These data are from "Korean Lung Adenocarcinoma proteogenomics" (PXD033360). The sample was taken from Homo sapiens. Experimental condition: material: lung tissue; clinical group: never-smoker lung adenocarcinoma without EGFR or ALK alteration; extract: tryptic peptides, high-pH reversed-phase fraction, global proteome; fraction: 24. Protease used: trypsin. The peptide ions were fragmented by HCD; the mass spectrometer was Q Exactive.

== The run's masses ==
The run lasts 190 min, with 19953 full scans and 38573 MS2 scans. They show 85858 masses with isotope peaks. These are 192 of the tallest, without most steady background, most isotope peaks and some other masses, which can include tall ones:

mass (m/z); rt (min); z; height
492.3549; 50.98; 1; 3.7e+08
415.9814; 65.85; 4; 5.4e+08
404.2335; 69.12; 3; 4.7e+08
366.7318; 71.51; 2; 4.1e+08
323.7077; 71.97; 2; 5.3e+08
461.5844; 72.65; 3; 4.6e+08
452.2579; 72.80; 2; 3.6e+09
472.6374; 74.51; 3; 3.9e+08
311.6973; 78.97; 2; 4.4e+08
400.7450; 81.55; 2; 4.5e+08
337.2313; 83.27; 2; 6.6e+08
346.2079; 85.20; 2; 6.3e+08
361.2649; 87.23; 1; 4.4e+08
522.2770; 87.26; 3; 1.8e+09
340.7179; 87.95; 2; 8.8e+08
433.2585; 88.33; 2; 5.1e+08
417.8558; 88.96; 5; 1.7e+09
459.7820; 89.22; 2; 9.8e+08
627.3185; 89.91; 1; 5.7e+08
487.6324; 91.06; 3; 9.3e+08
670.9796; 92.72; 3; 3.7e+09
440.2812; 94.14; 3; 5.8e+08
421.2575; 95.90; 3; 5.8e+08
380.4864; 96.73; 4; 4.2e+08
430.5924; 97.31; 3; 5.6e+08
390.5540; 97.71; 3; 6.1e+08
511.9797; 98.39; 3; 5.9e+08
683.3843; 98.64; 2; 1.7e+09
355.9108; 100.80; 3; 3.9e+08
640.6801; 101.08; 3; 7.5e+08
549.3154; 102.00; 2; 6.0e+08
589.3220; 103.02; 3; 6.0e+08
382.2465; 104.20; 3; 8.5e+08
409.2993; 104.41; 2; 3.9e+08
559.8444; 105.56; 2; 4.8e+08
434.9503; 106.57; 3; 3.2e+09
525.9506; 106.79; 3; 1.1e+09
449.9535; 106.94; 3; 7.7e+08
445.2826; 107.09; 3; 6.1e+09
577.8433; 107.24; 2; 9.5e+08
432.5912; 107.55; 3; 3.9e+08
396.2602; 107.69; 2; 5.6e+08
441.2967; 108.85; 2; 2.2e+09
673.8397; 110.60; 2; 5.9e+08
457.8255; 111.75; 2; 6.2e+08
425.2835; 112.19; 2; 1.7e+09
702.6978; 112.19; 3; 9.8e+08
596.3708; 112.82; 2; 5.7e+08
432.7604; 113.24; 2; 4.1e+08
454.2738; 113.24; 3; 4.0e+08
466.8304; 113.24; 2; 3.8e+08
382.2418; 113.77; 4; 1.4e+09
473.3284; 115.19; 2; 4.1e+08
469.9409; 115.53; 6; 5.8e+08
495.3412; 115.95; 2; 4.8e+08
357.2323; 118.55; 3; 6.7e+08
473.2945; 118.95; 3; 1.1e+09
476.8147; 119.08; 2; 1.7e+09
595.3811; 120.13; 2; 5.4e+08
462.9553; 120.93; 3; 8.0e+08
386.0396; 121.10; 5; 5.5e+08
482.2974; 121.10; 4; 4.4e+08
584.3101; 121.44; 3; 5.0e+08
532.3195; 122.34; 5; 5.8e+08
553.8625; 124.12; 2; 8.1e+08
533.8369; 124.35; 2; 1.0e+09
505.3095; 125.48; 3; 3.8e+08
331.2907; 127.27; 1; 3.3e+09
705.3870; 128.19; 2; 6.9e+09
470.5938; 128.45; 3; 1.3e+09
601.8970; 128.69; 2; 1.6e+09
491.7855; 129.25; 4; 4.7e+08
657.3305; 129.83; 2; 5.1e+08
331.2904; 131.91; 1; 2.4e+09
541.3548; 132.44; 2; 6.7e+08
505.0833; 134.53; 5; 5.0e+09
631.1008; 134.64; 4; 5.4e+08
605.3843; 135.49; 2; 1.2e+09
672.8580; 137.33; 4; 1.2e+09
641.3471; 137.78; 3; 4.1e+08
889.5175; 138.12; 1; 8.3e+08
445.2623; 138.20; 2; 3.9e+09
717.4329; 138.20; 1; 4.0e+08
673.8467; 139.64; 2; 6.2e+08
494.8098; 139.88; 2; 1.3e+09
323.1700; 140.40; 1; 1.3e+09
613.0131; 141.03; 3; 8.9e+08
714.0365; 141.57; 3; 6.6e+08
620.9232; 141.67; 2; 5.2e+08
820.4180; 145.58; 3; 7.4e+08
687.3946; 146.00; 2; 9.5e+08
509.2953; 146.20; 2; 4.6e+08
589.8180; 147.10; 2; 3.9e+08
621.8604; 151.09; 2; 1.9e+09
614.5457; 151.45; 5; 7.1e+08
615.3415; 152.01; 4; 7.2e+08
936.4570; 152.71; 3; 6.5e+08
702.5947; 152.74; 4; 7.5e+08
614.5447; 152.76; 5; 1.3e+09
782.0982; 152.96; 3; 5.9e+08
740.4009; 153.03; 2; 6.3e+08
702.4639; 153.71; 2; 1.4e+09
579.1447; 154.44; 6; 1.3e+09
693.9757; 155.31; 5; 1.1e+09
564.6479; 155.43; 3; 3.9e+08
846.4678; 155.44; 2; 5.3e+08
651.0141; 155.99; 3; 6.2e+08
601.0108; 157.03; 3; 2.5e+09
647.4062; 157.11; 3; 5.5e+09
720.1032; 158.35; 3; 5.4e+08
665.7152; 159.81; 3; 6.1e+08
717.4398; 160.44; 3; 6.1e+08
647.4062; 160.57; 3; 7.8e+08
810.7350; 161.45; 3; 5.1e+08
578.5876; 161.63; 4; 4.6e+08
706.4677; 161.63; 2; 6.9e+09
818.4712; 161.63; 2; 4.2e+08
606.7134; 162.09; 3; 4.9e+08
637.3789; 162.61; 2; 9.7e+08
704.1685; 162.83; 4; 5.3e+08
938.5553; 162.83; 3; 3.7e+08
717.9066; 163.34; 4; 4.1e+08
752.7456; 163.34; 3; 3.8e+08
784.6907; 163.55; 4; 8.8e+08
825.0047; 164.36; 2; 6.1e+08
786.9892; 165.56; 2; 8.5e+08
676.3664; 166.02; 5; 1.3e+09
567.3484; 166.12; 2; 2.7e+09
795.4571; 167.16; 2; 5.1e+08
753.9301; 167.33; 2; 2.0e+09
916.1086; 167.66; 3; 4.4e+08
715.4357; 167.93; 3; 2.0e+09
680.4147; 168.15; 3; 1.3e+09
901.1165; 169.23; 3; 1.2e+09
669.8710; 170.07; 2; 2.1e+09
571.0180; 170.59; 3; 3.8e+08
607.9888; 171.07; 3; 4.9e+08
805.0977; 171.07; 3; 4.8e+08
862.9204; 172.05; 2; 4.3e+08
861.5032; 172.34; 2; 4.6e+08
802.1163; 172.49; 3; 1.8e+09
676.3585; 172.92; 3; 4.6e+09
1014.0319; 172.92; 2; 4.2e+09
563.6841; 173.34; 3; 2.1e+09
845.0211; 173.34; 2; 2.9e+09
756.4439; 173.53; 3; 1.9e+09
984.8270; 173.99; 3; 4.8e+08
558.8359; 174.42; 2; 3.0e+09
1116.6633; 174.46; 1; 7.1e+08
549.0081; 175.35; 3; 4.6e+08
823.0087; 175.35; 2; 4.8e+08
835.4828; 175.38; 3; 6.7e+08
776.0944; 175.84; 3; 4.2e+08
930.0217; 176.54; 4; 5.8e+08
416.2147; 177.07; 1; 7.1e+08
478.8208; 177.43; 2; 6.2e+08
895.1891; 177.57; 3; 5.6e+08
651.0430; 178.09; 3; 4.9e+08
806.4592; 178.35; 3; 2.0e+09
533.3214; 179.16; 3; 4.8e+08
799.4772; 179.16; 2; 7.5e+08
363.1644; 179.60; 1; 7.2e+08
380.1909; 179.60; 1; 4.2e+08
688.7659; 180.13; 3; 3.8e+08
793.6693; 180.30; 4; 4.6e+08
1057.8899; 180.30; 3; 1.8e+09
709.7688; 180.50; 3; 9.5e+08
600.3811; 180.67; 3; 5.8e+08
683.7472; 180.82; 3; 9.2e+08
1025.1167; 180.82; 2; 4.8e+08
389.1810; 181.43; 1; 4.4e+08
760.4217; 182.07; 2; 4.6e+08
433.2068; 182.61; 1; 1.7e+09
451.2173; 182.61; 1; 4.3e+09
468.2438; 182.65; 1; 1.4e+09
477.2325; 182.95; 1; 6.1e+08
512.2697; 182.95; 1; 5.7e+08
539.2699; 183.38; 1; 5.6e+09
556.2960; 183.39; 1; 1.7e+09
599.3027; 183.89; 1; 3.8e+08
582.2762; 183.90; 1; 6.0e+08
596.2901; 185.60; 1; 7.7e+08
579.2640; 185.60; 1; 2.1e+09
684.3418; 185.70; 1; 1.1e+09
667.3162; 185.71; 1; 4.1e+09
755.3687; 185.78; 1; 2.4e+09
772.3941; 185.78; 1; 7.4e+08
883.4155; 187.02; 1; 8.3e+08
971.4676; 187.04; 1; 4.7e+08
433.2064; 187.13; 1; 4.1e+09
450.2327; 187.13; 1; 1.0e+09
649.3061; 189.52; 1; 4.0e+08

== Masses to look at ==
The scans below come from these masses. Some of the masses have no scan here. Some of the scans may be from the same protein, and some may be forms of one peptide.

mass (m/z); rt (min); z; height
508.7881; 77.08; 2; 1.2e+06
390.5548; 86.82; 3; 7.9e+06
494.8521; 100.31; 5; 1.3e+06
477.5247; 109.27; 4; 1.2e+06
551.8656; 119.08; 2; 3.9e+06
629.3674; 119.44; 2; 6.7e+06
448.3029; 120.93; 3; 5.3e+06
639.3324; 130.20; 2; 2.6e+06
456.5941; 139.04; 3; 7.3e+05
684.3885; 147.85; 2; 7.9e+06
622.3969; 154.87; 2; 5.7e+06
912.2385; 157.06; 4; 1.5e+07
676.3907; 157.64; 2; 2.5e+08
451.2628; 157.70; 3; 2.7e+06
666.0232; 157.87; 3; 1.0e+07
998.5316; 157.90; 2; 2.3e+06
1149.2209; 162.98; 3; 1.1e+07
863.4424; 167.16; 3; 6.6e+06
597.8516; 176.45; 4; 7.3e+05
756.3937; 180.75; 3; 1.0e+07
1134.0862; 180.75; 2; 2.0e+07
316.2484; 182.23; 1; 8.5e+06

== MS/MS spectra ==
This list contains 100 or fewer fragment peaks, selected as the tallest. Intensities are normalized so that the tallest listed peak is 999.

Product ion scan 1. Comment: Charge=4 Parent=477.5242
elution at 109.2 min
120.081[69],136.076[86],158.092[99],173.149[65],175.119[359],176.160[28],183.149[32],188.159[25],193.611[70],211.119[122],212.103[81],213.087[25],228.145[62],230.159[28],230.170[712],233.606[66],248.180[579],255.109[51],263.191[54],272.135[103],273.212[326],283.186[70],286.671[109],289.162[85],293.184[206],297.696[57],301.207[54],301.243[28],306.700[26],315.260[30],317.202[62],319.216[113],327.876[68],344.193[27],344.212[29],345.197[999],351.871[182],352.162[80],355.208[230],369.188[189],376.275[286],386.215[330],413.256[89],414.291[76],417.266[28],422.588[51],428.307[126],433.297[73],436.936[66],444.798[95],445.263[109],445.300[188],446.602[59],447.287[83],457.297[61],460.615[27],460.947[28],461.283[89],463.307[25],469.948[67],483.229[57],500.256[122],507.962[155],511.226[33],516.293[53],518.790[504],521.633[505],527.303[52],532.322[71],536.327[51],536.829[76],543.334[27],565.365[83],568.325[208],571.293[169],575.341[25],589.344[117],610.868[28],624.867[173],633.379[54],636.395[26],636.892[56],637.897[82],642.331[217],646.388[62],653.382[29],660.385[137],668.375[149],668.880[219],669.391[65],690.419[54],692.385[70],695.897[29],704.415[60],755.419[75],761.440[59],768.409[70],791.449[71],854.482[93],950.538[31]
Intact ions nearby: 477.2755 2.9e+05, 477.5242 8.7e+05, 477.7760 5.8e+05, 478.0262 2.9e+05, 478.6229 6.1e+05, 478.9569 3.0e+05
Top candidate: [TMT6plex]-DARPLRDVLAANPNR (prob. 99%)
Source protein: Transformation/transcription domain-associated protein (TRRAP, Q9Y4A5)
Marked peaks: b1 at 345.20, tag ion at 230.17, y14^3 at 521.63, b7-NH3^2 at 518.79, y1 at 175.12, y3 at 386.22, y12^2 13C at 668.88, y6 at 642.33, b8-NH3^2 at 568.33, y3-NH3 at 369.19, b7^3 at 351.87, b9-NH3^2 at 624.87, y5 at 571.29, b12^3 at 507.96, y12^2 at 668.38, b10-NH3^2 at 660.39, y4 at 500.26, b3^2 at 286.67, y2-NH3 at 272.14, y1-NH3 at 158.09, y8 at 854.48, y2 at 289.16, internal NP at 212.10, y7 at 755.42, y3^2 at 193.61, b11^3 at 469.95, b4 at 669.39, internal AR at 228.15, a1 at 317.20, b11^2 at 704.42, b12^2 at 761.44, y4-NH3 at 483.23, b9^2 at 633.38, b7^2 at 527.30, b9^3 at 422.59, b11-NH3^2 at 695.90

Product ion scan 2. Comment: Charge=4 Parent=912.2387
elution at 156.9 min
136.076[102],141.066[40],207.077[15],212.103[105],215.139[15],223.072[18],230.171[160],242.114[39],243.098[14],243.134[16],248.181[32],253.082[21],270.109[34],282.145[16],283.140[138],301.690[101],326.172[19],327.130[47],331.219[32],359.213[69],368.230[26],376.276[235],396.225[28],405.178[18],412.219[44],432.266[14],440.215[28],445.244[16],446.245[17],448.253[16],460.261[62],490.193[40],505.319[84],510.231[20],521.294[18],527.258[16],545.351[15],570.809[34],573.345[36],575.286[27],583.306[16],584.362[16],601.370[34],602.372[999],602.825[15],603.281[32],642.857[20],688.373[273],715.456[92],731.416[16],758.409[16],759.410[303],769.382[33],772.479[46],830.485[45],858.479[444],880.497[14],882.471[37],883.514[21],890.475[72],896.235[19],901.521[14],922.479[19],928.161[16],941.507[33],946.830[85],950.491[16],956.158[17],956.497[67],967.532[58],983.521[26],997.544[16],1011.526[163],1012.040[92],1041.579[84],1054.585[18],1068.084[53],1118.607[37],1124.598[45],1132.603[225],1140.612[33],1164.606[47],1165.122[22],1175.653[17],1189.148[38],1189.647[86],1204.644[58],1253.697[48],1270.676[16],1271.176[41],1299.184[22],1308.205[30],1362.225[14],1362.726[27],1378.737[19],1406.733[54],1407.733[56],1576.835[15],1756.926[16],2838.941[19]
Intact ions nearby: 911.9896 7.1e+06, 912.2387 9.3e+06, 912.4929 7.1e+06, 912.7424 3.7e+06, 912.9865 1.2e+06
Top candidate: [TMT6plex]-ETIDAVPNAIPGRTDIELEIYGM[Oxidation]EGIPEK[TMT6plex] picked at isotope +1 (prob. 99%)
Source protein: BUB3-interacting and GLEBS motif-containing protein ZNF207 (ZNF207, O43670)
Marked peaks: y3 at 602.37, b6 at 858.48, b5 at 759.41, b4 at 688.37, y1 at 376.28, b19^2 at 1132.60, tag ion at 230.17, internal PNA at 283.14, internal PN at 212.10, imm Y at 136.08, y3^2 at 301.69, y4 at 715.46, b20^2 13C at 1189.65, y2 at 505.32, y8-CH4SO at 1041.58, b15^2 at 890.48, b1 at 359.21, b2 at 460.26, y9-CH4SO at 1204.64, b18^2 at 1068.08, b10 at 1253.70, y5 at 772.48, a6 at 830.49, b21^2 13C at 1271.18, b20^2 at 1189.15, b3 at 573.35, b9 at 1140.61, a1 at 331.22, internal PNAI at 396.23, b22^2 at 1299.18, y6-H2O at 883.51, y3-H2O at 584.36, a5 at 731.42, internal IE at 243.13, b21^2 at 1270.68, internal PGRTD at 527.26, internal TI at 215.14, a3 at 545.35, a2 at 432.27, y6 at 901.52

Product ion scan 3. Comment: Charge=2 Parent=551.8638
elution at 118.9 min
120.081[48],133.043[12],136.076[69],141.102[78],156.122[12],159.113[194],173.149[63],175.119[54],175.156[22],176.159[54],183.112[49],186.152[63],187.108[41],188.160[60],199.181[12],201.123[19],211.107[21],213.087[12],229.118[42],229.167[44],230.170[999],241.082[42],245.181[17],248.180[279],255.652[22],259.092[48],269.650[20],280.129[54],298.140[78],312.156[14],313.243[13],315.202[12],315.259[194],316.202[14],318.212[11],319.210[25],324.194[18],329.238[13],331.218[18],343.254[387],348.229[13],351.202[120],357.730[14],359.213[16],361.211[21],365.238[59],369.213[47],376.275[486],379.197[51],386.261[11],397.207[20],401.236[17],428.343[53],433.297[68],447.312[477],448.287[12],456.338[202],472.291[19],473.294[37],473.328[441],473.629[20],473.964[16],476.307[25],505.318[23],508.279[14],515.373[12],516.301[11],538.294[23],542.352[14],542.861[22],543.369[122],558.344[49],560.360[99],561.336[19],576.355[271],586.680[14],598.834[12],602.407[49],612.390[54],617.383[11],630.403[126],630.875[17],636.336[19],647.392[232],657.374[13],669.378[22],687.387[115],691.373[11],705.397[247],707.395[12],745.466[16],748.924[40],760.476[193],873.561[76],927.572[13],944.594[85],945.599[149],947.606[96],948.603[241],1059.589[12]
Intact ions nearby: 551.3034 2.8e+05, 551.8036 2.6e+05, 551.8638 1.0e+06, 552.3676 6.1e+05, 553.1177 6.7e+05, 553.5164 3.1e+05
Top candidate: [TMT6plex]-LLYPIVR (prob. 65%) / anything else (prob. 35%)
Source protein: Ubiquitin carboxyl-terminal hydrolase 35 (USP35, Q9P2H5), if the peptide is right
Marked peaks: tag ion at 230.17, b1 at 343.25, y5 at 647.39, b2 at 456.34, a1 at 315.26, y6 at 760.48, imm Y at 136.08, y1 at 175.12, a2 at 428.34, precursor-H2O^2 at 542.86, y5^2 at 324.19

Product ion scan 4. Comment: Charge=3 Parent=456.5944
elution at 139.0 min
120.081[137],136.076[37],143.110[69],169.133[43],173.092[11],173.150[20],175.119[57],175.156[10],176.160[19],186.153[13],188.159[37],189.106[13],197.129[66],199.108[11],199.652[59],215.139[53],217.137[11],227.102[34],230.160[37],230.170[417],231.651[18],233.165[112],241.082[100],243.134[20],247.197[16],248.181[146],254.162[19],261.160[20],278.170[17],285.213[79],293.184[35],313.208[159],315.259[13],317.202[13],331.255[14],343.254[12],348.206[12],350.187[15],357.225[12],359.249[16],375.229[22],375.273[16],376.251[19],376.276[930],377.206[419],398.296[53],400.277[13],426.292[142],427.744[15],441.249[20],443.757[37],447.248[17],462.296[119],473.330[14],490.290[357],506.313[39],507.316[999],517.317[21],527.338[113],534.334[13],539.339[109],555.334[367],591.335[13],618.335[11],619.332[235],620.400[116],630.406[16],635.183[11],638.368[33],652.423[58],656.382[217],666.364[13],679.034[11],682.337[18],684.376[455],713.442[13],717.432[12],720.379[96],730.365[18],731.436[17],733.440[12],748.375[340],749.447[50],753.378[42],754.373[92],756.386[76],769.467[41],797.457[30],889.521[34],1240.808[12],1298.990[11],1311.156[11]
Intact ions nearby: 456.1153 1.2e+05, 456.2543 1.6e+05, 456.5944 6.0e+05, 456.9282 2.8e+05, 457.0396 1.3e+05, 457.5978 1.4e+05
Top candidate: [TMT6plex]-M[Oxidation]LEEIMK[TMT6plex] (prob. 99%)
Source protein: Fibrinogen gamma chain (FGG, P02679)
Marked peaks: y2 at 507.32, y1 at 376.28, b4-CH4SO at 684.38, b1 at 377.21, tag ion at 230.17, b3-CH4SO at 555.33, b2 at 490.29, b4 at 748.38, b3 at 619.33, b2-CH4SO at 426.29, a2 at 462.30, y3 at 620.40, a4 at 720.38, internal LE-CO at 215.14, y4 at 749.45, b5-CH4SO at 797.46, y4^2 at 375.23, internal LE at 243.13, y2^2 at 254.16, b4-H2O at 730.37, y4-H2O at 731.44, y1-NH3 at 359.25, a3 at 591.34

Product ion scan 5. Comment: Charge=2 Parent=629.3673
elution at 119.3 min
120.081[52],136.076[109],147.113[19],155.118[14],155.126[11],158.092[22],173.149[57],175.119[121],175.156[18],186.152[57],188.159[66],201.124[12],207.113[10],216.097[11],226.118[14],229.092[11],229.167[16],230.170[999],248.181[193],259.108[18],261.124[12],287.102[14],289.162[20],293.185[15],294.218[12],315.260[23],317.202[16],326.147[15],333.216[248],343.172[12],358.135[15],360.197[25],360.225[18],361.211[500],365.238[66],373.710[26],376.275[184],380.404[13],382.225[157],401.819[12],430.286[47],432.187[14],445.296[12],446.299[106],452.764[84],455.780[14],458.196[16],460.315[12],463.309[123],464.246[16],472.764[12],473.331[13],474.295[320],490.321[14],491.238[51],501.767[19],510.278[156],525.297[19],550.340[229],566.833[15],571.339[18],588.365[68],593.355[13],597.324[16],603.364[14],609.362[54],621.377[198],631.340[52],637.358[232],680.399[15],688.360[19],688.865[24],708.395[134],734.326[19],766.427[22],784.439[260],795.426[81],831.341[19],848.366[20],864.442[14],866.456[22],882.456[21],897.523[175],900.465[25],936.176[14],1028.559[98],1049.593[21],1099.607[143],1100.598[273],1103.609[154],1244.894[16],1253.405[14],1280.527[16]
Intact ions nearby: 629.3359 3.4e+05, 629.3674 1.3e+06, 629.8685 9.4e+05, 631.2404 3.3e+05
Top candidate: [TMT6plex]-MIYASSK[TMT6plex] (prob. 99%)
Source protein: Cofilin-1 (CFL1, P23528) (or a close relative)
Marked peaks: tag ion at 230.17, b1 at 361.21, b2 at 474.30, y5 at 784.44, a1 at 333.22, b3 at 637.36, y3 at 550.34, y4 at 621.38, y1 at 376.28, y6 at 897.52, b4 at 708.40, y2 at 463.31, imm Y at 136.08, a2 at 446.30, b5 at 795.43, a3 at 609.36, y5-H2O at 766.43, b6 at 882.46, a4 at 680.40, b6-H2O at 864.44, y4-H2O at 603.36, y2-H2O at 445.30

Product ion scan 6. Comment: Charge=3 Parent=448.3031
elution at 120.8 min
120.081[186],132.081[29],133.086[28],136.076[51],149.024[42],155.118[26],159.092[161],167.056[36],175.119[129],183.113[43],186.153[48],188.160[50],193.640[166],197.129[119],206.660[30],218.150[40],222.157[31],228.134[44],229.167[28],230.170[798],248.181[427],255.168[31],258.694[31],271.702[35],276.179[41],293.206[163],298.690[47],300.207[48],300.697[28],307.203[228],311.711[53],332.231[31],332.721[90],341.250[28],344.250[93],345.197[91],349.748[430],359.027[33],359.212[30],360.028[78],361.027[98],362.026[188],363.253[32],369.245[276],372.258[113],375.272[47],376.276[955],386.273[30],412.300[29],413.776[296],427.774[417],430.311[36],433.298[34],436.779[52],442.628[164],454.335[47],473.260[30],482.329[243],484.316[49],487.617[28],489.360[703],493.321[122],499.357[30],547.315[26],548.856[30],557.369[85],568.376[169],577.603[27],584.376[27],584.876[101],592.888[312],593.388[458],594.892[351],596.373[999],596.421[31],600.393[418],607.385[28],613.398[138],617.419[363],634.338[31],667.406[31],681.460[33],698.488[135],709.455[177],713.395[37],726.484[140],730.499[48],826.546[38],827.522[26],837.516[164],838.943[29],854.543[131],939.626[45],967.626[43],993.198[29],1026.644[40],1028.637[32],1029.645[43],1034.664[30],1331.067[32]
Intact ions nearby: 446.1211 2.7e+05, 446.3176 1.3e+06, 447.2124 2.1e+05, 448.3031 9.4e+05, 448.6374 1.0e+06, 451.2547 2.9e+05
Top candidate: [TMT6plex]-RLNIQLK[TMT6plex] (prob. 99%)
Source protein: Partitioning defective 3 homolog (PARD3, Q8TEW0)
Marked peaks: b3-NH3 at 596.37, y1 at 376.28, tag ion at 230.17, y2 at 489.36, y3-NH3 at 600.39, b5^2 at 427.77, y3 at 617.42, b2-NH3 at 482.33, b3^2 at 307.20, b4-NH3 at 709.46, b1^2 at 193.64, precursor-NH3^3 at 442.63, b5-NH3 at 837.52, b4 at 726.48, b3 at 613.40, a4 at 698.49, b5 at 854.54, b6^2 at 484.32, y4 at 730.50, b3-NH3^2 at 298.69, a6 at 939.63, internal LN at 228.13, b6 at 967.63, a5 at 826.55, b1 at 386.27, b2 at 499.36, y3-NH3^2 at 300.70, y5-NH3 at 827.52

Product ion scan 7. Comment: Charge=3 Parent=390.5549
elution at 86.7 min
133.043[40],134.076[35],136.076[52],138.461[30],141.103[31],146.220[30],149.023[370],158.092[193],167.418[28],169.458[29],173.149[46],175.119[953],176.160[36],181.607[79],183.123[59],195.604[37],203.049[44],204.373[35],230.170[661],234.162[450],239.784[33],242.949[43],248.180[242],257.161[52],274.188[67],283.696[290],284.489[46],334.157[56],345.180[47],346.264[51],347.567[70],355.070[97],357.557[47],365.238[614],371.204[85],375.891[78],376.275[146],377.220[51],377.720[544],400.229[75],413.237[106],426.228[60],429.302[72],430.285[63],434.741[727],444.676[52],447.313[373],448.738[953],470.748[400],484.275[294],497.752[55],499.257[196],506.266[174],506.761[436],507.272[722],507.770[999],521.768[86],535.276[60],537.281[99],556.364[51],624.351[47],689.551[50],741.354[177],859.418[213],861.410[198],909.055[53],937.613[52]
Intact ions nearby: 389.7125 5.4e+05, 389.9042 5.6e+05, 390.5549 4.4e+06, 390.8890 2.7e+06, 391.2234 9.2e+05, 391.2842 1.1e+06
Top candidate: not identified

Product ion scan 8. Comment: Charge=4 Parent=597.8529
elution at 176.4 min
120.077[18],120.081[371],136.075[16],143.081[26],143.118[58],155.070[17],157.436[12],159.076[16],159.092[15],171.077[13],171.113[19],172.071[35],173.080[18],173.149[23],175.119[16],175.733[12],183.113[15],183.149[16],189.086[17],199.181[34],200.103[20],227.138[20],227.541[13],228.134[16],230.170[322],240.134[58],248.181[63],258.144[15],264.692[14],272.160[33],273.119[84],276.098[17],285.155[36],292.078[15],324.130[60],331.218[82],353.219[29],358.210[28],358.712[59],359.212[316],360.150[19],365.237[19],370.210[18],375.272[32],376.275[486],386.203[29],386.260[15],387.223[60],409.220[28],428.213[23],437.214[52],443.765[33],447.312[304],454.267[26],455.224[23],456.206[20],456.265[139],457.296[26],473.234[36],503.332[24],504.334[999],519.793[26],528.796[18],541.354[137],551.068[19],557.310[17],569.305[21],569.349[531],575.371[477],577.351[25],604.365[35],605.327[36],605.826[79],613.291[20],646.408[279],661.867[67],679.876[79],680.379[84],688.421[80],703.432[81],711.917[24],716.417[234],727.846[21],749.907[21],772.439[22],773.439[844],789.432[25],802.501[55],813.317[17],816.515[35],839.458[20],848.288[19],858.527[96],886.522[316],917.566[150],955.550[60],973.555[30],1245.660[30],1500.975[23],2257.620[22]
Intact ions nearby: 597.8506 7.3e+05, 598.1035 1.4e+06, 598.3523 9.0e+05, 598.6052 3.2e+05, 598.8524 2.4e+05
Top candidate: [TMT6plex]-EPLFGISTGNLITGLAAGAK[TMT6plex] (prob. 99%)
Source protein: Carbamoyl-phosphate synthase [ammonia], mitochondrial (CPS1, P31327)
Marked peaks: y3 at 504.33, b5 at 773.44, b3 at 569.35, y1 at 376.28, y4 at 575.37, imm F at 120.08, tag ion at 230.17, b1 at 359.21, b6 at 886.52, y2 at 447.31, y5 at 646.41, b4 at 716.42, y8 at 917.57, b2 at 456.27, a3 at 541.35, a6 at 858.53, internal TGN at 273.12, a1 at 331.22, a4 at 688.42, b7-H2O at 955.55, internal GIS-H2O at 240.13, internal GI-CO at 143.12, internal GNL at 285.16, y7 at 816.52, internal GN at 172.07, internal ITG at 272.16, b10 at 1245.66, b7 at 973.56, internal TGNL at 386.20, internal PLF at 358.21, internal AA at 143.08, internal AAG at 200.10, internal GI at 171.11, internal STGN at 360.15, internal ST at 189.09, internal TG at 159.08, internal NL at 228.13, internal GIS at 258.14, internal ST-H2O at 171.08

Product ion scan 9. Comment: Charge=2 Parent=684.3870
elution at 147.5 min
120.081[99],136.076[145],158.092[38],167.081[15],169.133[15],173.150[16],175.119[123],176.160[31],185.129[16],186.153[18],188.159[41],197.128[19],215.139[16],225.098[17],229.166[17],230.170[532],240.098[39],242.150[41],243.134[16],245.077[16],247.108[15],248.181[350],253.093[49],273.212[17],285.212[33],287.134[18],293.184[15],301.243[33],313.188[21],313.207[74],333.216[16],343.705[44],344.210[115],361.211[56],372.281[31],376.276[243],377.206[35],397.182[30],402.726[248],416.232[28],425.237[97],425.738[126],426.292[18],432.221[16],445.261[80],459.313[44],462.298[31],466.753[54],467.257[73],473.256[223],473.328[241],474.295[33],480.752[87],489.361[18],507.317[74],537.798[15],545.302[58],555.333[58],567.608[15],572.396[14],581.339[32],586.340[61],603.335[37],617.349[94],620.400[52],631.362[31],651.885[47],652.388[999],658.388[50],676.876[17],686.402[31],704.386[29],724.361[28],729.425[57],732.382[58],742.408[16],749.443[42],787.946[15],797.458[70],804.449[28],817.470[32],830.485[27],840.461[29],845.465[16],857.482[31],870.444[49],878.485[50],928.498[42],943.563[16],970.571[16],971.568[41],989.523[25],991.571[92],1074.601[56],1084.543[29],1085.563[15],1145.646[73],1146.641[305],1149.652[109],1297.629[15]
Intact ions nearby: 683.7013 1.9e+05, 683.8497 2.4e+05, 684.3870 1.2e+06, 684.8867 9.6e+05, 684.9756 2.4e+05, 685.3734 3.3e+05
Same neutral mass as scan 4, at another charge, but 8 min later. The peaks in common include scan 4's b1, y1, y2, y3 and y4.
Top candidate: [TMT6plex]-M[Oxidation]LEEIMK[TMT6plex] (prob. 90%)
Source protein: Fibrinogen gamma chain (FGG, P02679)
Marked peaks: precursor-CH4SO^2 at 652.39, tag ion at 230.17, y1 at 376.28, y6 at 991.57, y2 at 507.32, b5-CH4SO at 797.46, b3-CH4SO at 555.33, y3 at 620.40, y5 at 878.49, y4 at 749.44, b6-CH4SO at 928.50, b1 at 377.21, a2 at 462.30, b2-CH4SO at 426.29

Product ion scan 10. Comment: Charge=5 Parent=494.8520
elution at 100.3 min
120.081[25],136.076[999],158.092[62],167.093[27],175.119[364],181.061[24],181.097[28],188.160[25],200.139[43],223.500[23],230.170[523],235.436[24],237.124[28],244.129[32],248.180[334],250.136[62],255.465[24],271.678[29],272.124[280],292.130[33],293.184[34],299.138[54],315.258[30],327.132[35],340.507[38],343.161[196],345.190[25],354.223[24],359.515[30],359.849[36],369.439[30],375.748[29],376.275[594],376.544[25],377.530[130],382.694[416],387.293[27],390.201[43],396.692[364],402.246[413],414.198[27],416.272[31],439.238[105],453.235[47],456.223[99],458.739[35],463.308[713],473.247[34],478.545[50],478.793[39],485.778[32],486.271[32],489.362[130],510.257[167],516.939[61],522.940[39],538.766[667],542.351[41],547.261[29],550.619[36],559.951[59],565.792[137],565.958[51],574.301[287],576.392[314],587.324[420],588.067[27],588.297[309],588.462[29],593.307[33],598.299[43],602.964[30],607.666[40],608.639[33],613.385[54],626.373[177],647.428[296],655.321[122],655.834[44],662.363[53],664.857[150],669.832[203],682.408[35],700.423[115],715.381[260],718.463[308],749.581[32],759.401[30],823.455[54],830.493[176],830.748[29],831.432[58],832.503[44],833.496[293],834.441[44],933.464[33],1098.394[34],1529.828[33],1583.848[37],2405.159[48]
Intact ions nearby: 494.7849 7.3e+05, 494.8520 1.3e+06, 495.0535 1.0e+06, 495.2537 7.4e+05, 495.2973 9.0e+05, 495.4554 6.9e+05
Top candidate: [TMT6plex]-C[Carbamidomethyl]HAGHLNGVYYQGGTYSK[TMT6plex] (prob. 99%)
Source protein: Fibrinogen gamma chain (FGG, P02679)
Marked peaks: imm Y at 136.08, y2 at 463.31, b8^2 at 538.77, y1 at 376.28, tag ion at 230.17, b5^2 at 396.69, b9^2 at 588.30, b10^2 at 669.83, y3 at 626.37, b7^2 at 510.26, b4 at 655.32, y13-NH3^2 at 831.43, y6-H2O at 823.46, b6^2 at 453.24, b1 at 390.20, b3 at 598.30, b7^3 at 340.51, b8^3 13C at 359.85, b8^3 at 359.52

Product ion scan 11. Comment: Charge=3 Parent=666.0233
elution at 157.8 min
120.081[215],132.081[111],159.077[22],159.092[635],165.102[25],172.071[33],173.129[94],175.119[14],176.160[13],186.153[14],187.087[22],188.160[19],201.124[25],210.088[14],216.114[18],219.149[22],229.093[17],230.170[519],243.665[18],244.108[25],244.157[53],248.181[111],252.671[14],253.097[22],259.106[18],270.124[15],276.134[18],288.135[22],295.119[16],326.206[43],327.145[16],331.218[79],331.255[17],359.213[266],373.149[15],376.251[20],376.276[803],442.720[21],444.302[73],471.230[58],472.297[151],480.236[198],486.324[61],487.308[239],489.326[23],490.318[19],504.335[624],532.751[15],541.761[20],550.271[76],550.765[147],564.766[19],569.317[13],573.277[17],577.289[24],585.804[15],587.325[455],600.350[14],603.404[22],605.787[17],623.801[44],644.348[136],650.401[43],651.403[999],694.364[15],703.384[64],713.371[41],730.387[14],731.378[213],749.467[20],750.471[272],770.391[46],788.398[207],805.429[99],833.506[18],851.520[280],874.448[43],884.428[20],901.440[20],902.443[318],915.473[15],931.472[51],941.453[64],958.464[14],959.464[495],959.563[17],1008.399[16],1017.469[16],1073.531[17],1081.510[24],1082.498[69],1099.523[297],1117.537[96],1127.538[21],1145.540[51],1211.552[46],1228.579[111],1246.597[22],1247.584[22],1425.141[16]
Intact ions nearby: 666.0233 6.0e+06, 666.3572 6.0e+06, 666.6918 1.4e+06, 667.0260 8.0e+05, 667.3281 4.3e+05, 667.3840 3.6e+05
Top candidate: [TMT6plex]-EIDGSGNGWTVFQK[TMT6plex] (prob. 99%)
Source protein: Fibrinogen gamma chain (FGG, P02679)
Marked peaks: y3 at 651.40, y1 at 376.28, imm W at 159.09, y2 at 504.34, tag ion at 230.17, b8 at 959.46, b3 at 587.33, b7 at 902.44, y5 at 851.52, y4 at 750.47, b1 at 359.21, y2-NH3 at 487.31, imm F at 120.08, b5 at 731.38, b6 at 788.40, b2 at 472.30, b4 at 644.35, b10-H2O at 1228.58, internal TV-CO at 173.13, a1 at 331.22, a2 at 444.30, b8-H2O at 941.45, a5 at 703.38, y2-H2O at 486.32, y2-NH3^2 at 244.16, b9 at 1145.54, a8 at 931.47, b6-H2O at 770.39, a7 at 874.45, y3^2 at 326.21, b5-H2O at 713.37, internal GN at 172.07, internal TV at 201.12, internal GW at 244.11, internal WT at 288.14, b10 at 1246.60, b9-H2O at 1127.54, b7-H2O at 884.43, internal FQ at 276.13, internal SGN at 259.11, internal GW-CO at 216.11, y5-H2O at 833.51, internal GNG at 229.09, internal WT-H2O at 270.12, y2^2 at 252.67, b3-H2O at 569.32

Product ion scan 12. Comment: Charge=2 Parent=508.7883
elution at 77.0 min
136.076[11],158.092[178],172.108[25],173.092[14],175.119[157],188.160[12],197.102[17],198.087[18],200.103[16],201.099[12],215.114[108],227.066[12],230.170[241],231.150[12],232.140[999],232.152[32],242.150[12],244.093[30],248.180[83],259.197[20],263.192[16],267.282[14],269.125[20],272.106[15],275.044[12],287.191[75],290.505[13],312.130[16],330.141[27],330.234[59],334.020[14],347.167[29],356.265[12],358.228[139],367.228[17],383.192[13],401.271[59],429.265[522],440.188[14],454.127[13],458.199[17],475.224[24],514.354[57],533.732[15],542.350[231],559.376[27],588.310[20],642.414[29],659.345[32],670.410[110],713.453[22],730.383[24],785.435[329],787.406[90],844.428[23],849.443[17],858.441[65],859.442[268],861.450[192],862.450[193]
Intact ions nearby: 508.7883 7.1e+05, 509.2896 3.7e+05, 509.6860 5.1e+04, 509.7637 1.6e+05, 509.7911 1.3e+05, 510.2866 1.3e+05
Top candidate: [TMT6plex]-GAAIQDGR (prob. 99%)
Source protein: Partitioning defective 3 homolog (PARD3, Q8TEW0)
Marked peaks: y2 at 232.14, b3 at 429.27, b6 at 785.44, tag ion at 230.17, b4 at 542.35, y1-NH3 at 158.09, y1 at 175.12, b2 at 358.23, b5 at 670.41, y2-NH3 at 215.11, b1 at 287.19, a2 at 330.23, a3 at 401.27, a4 at 514.35, y6 at 659.35, internal QD at 244.09, y3 at 347.17, a5 at 642.41, y3-NH3 at 330.14, y4 at 475.22, y7 at 730.38, y5 at 588.31, a1 at 259.20, y4-NH3 at 458.20, internal IQ at 242.15

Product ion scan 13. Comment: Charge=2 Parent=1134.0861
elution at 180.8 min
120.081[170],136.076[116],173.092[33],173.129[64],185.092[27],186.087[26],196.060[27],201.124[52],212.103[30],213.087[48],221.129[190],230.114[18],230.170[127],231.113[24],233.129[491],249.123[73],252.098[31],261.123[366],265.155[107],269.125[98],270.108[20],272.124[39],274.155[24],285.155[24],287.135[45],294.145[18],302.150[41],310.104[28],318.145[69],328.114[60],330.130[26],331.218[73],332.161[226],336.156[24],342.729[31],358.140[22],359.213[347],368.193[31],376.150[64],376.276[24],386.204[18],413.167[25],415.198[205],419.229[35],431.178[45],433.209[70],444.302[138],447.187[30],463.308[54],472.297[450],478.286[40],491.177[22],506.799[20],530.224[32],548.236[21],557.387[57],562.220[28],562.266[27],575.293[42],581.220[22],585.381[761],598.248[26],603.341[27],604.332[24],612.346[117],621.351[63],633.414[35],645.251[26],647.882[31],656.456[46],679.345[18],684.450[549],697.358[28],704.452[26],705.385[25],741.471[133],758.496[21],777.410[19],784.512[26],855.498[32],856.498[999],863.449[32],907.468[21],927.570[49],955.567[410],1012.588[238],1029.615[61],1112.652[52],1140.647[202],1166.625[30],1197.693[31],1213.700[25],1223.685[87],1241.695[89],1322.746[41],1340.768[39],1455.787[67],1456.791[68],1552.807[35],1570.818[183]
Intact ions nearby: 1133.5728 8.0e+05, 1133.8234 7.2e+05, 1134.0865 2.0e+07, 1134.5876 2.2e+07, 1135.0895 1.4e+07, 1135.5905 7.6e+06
Top candidate: [TMT6plex]-EILVGDVGQTVDDPYATFV (prob. 99%)
Source protein: Cofilin-1 (CFL1, P23528)
Marked peaks: b6 at 856.50, b3 at 585.38, b4 at 684.45, internal PY-CO at 233.13, b2 at 472.30, b7 at 955.57, internal PY at 261.12, b1 at 359.21, b8 at 1012.59, internal PYA at 332.16, b9 at 1140.65, internal TF-CO at 221.13, b13 at 1570.82, imm F at 120.08, a2 at 444.30, b5 at 741.47, tag ion at 230.17, imm Y at 136.08, y2 at 265.16, internal GQT-H2O at 269.13, b10 at 1241.70, b10-H2O at 1223.69, a1 at 331.22, internal TF at 249.12, internal PYAT at 433.21, internal YAT-H2O at 318.15, b12 13C at 1456.79, b12 at 1455.79, internal DPY at 376.15, internal TV-CO at 173.13, internal DDP at 328.11, a3 at 557.39, a9 at 1112.65, internal TV at 201.12, a7 at 927.57, internal DP at 213.09, a4 at 656.46, internal TVDD at 431.18, internal GQT at 287.14, b11-H2O at 1322.75, internal VGD at 272.12, b11 at 1340.77, y4-H2O at 419.23, b13-H2O at 1552.81, internal AT at 173.09, internal DPYA at 447.19, internal QT-H2O at 212.10, y6 at 697.36, internal DP-CO at 185.09, internal VDD at 330.13, internal GQ at 186.09, a10 at 1213.70, internal YAT at 336.16, internal VGQ at 285.16, internal TF-H2O at 231.11, internal DDPY at 491.18, internal VGQT at 386.20, y6-H2O at 679.35, internal QT at 230.11

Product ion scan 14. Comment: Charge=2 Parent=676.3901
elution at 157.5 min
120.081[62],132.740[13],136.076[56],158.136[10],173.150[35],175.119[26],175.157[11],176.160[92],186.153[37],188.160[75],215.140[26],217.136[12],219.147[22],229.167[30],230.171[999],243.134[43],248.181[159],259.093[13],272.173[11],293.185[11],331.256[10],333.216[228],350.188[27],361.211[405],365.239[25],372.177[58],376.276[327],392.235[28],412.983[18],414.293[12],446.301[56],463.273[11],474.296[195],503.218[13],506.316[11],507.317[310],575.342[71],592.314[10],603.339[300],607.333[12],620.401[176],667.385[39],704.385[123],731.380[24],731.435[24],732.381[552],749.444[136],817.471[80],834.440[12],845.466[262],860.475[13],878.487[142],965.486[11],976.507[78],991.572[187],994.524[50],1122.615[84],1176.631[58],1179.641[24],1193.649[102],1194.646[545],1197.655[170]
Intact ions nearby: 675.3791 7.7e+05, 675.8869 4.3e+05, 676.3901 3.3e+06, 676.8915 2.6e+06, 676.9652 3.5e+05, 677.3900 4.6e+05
Relative to scan 9, this peptide measures about 15.99 Da lighter. The peaks in common include scan 9's y1, y2, y3, y4, y5 and y6. Shifted by that mass: that scan's b1 to 361.21.
Top candidate: [TMT6plex]-MLEEIMK[TMT6plex] (prob. 99%)
Source protein: Fibrinogen gamma chain (FGG, P02679)
Marked peaks: tag ion at 230.17, b4 at 732.38, b1 at 361.21, y1 at 376.28, y2 at 507.32, b3 at 603.34, b5 at 845.47, a1 at 333.22, b2 at 474.30, y6 at 991.57, y3 at 620.40, y5 at 878.49, y4 at 749.44, a4 at 704.39, a5 at 817.47, b6 at 976.51, a3 at 575.34, internal LEE at 372.18, a2 at 446.30, internal LE at 243.13, precursor-H2O^2 at 667.39, internal LE-CO at 215.14, y4-H2O at 731.44, y5-H2O at 860.48, internal EEIM at 503.22, internal EE at 259.09

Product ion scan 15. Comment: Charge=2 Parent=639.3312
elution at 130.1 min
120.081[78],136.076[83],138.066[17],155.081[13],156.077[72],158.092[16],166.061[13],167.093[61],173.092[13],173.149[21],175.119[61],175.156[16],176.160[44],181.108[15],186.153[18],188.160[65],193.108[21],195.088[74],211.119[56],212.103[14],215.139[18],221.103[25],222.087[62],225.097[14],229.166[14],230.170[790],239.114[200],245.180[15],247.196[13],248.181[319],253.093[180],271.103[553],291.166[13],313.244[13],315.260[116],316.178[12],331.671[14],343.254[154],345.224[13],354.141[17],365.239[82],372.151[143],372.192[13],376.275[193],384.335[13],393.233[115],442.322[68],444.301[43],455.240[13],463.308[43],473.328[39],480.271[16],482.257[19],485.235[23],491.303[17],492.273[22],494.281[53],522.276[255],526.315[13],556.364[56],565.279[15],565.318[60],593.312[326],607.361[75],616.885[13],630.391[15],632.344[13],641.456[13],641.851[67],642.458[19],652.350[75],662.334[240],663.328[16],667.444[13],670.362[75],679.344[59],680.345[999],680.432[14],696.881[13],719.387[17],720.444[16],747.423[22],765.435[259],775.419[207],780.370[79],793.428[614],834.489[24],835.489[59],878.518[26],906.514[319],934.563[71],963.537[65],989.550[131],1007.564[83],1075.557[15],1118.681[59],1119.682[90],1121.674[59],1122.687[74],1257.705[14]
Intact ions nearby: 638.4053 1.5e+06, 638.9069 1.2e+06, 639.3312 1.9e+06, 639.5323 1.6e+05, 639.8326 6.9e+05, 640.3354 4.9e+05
Top candidate: [TMT6plex]-YEASILTHD (prob. 99%)
Source protein: Fibrinogen gamma chain (FGG, P02679)
Marked peaks: b4 at 680.35, tag ion at 230.17, b5 at 793.43, y2 at 271.10, b3 at 593.31, b6 at 906.51, a5 at 765.44, b2 at 522.28, b4-H2O at 662.33, b5-H2O at 775.42, internal TH at 239.11, y2-H2O at 253.09, y3 at 372.15, b7-H2O at 989.55, b1 at 393.23, b7 at 1007.56, imm Y at 136.08, a1 at 365.24, a4 at 652.35, a3 at 565.32, internal TH-CO at 211.12, a2 at 494.28, a6 at 878.52, internal TH-H2O at 221.10, y4 at 485.24, internal LT at 215.14, y3-H2O at 354.14

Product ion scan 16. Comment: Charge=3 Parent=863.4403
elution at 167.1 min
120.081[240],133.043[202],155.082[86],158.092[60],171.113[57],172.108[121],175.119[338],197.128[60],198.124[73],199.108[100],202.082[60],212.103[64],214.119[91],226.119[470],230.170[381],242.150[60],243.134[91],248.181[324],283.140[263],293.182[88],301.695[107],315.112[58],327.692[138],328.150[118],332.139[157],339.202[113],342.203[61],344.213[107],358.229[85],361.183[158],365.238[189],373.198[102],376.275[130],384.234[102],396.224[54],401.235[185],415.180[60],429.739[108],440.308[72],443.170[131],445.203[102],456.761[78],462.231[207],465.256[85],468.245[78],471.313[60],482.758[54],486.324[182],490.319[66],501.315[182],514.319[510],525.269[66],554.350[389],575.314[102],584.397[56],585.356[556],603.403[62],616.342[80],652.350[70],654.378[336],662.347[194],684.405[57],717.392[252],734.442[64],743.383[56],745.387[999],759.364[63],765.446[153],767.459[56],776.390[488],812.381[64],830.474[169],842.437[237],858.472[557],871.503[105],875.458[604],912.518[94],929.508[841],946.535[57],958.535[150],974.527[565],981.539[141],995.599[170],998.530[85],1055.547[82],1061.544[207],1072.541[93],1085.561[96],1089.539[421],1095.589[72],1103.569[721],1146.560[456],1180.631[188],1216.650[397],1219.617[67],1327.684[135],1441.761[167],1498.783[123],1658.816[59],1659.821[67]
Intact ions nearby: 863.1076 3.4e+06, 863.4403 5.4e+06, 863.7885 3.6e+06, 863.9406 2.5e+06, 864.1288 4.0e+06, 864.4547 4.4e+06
Top candidate: [TMT6plex]-NGLAC[Carbamidomethyl]LAC[Carbamidomethyl]GPQLEVVNSITGER picked at isotope +1 (prob. 99%)
Source protein: Protein ELYS (AHCTF1, Q8WYP5)
Marked peaks: b5 at 745.39, b7 at 929.51, y10 at 1103.57, y8 at 875.46, y9 at 974.53, b6 at 858.47, b4 at 585.36, b3 at 514.32, y7 at 776.39, internal PQ at 226.12, b9 at 1146.56, b8 at 1089.54, y11 at 1216.65, tag ion at 230.17, y1 at 175.12, internal GPQ at 283.14, a5 at 717.39, y4 at 462.23, a8 at 1061.54, imm C(cam) at 133.04, y6 at 662.35, b2 at 401.24, a3 at 486.32, a6 at 830.47, y13 at 1441.76, y3 at 361.18, y12-NH3 at 1327.68, internal C[Carbamidomethyl]GPQ at 443.17, y14 at 1498.78, internal PQL at 339.20, b1 at 344.21, y4-NH3 at 445.20, y5 at 575.31, y10-H2O at 1085.56, internal LE at 243.13, internal VN at 214.12, internal GP at 155.08, internal PQLE at 468.25, internal PQ-CO at 198.12, y15 13C at 1659.82, y7-NH3 at 759.36, internal LEV at 342.20, internal QL at 242.15, internal NS at 202.08, y1-NH3 at 158.09, y15 at 1658.82, internal C[Carbamidomethyl]GP at 315.11, internal GL at 171.11, internal GPQL at 396.22

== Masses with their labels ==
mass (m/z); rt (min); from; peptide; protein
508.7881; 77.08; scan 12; [TMT6plex]-GAAIQDGR; PARD3
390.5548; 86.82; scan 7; unknown; -
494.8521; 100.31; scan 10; [TMT6plex]-C[Carbamidomethyl]HAGHLNGVYYQGGTYSK[TMT6plex]; FGG
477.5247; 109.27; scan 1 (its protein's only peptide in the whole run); [TMT6plex]-DARPLRDVLAANPNR; TRRAP (rests on one peptide)
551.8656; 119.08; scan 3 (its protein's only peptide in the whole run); [TMT6plex]-LLYPIVR (uncertain); USP35, if the peptide is right (rests on one peptide)
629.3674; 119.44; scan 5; [TMT6plex]-MIYASSK[TMT6plex]; CFL1 (or a close relative)
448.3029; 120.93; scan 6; [TMT6plex]-RLNIQLK[TMT6plex]; PARD3
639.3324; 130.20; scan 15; [TMT6plex]-YEASILTHD; FGG
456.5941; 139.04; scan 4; [TMT6plex]-M[Oxidation]LEEIMK[TMT6plex]; FGG
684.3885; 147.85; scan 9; [TMT6plex]-M[Oxidation]LEEIMK[TMT6plex]; FGG
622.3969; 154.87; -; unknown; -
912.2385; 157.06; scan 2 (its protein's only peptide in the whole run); [TMT6plex]-ETIDAVPNAIPGRTDIELEIYGM[Oxidation]EGIPEK[TMT6plex] picked at isotope +1; ZNF207 (rests on one peptide)
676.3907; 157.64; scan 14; [TMT6plex]-MLEEIMK[TMT6plex]; FGG
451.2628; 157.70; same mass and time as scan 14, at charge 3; [TMT6plex]-MLEEIMK[TMT6plex]; FGG
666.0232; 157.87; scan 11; [TMT6plex]-EIDGSGNGWTVFQK[TMT6plex]; FGG
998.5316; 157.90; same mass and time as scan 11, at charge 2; [TMT6plex]-EIDGSGNGWTVFQK[TMT6plex]; FGG
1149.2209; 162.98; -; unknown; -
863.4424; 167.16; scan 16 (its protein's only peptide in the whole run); [TMT6plex]-NGLAC[Carbamidomethyl]LAC[Carbamidomethyl]GPQLEVVNSITGER picked at isotope +1; AHCTF1 (rests on one peptide)
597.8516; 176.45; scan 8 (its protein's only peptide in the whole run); [TMT6plex]-EPLFGISTGNLITGLAAGAK[TMT6plex]; CPS1 (rests on one peptide)
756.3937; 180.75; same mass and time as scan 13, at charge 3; [TMT6plex]-EILVGDVGQTVDDPYATFV; CFL1
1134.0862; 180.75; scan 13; [TMT6plex]-EILVGDVGQTVDDPYATFV; CFL1
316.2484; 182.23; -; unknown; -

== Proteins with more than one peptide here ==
- Scans 4, 9, 10, 11, 14 and 15: 4 peptides of Fibrinogen gamma chain (FGG, P02679). These scans cover residues 115-130, 209-222 and 365-382 of its 453 residues.
- Scans 5 and 13: 2 peptides of Cofilin-1 (CFL1, P23528). These scans cover residues 54-72 and 115-121 of its 166 residues. 1 of the peptides could also come from a close relative.
- Scans 6 and 12: 2 peptides of Partitioning defective 3 homolog (PARD3, Q8TEW0). These scans cover residues 459-465 and 497-504 of its 1356 residues.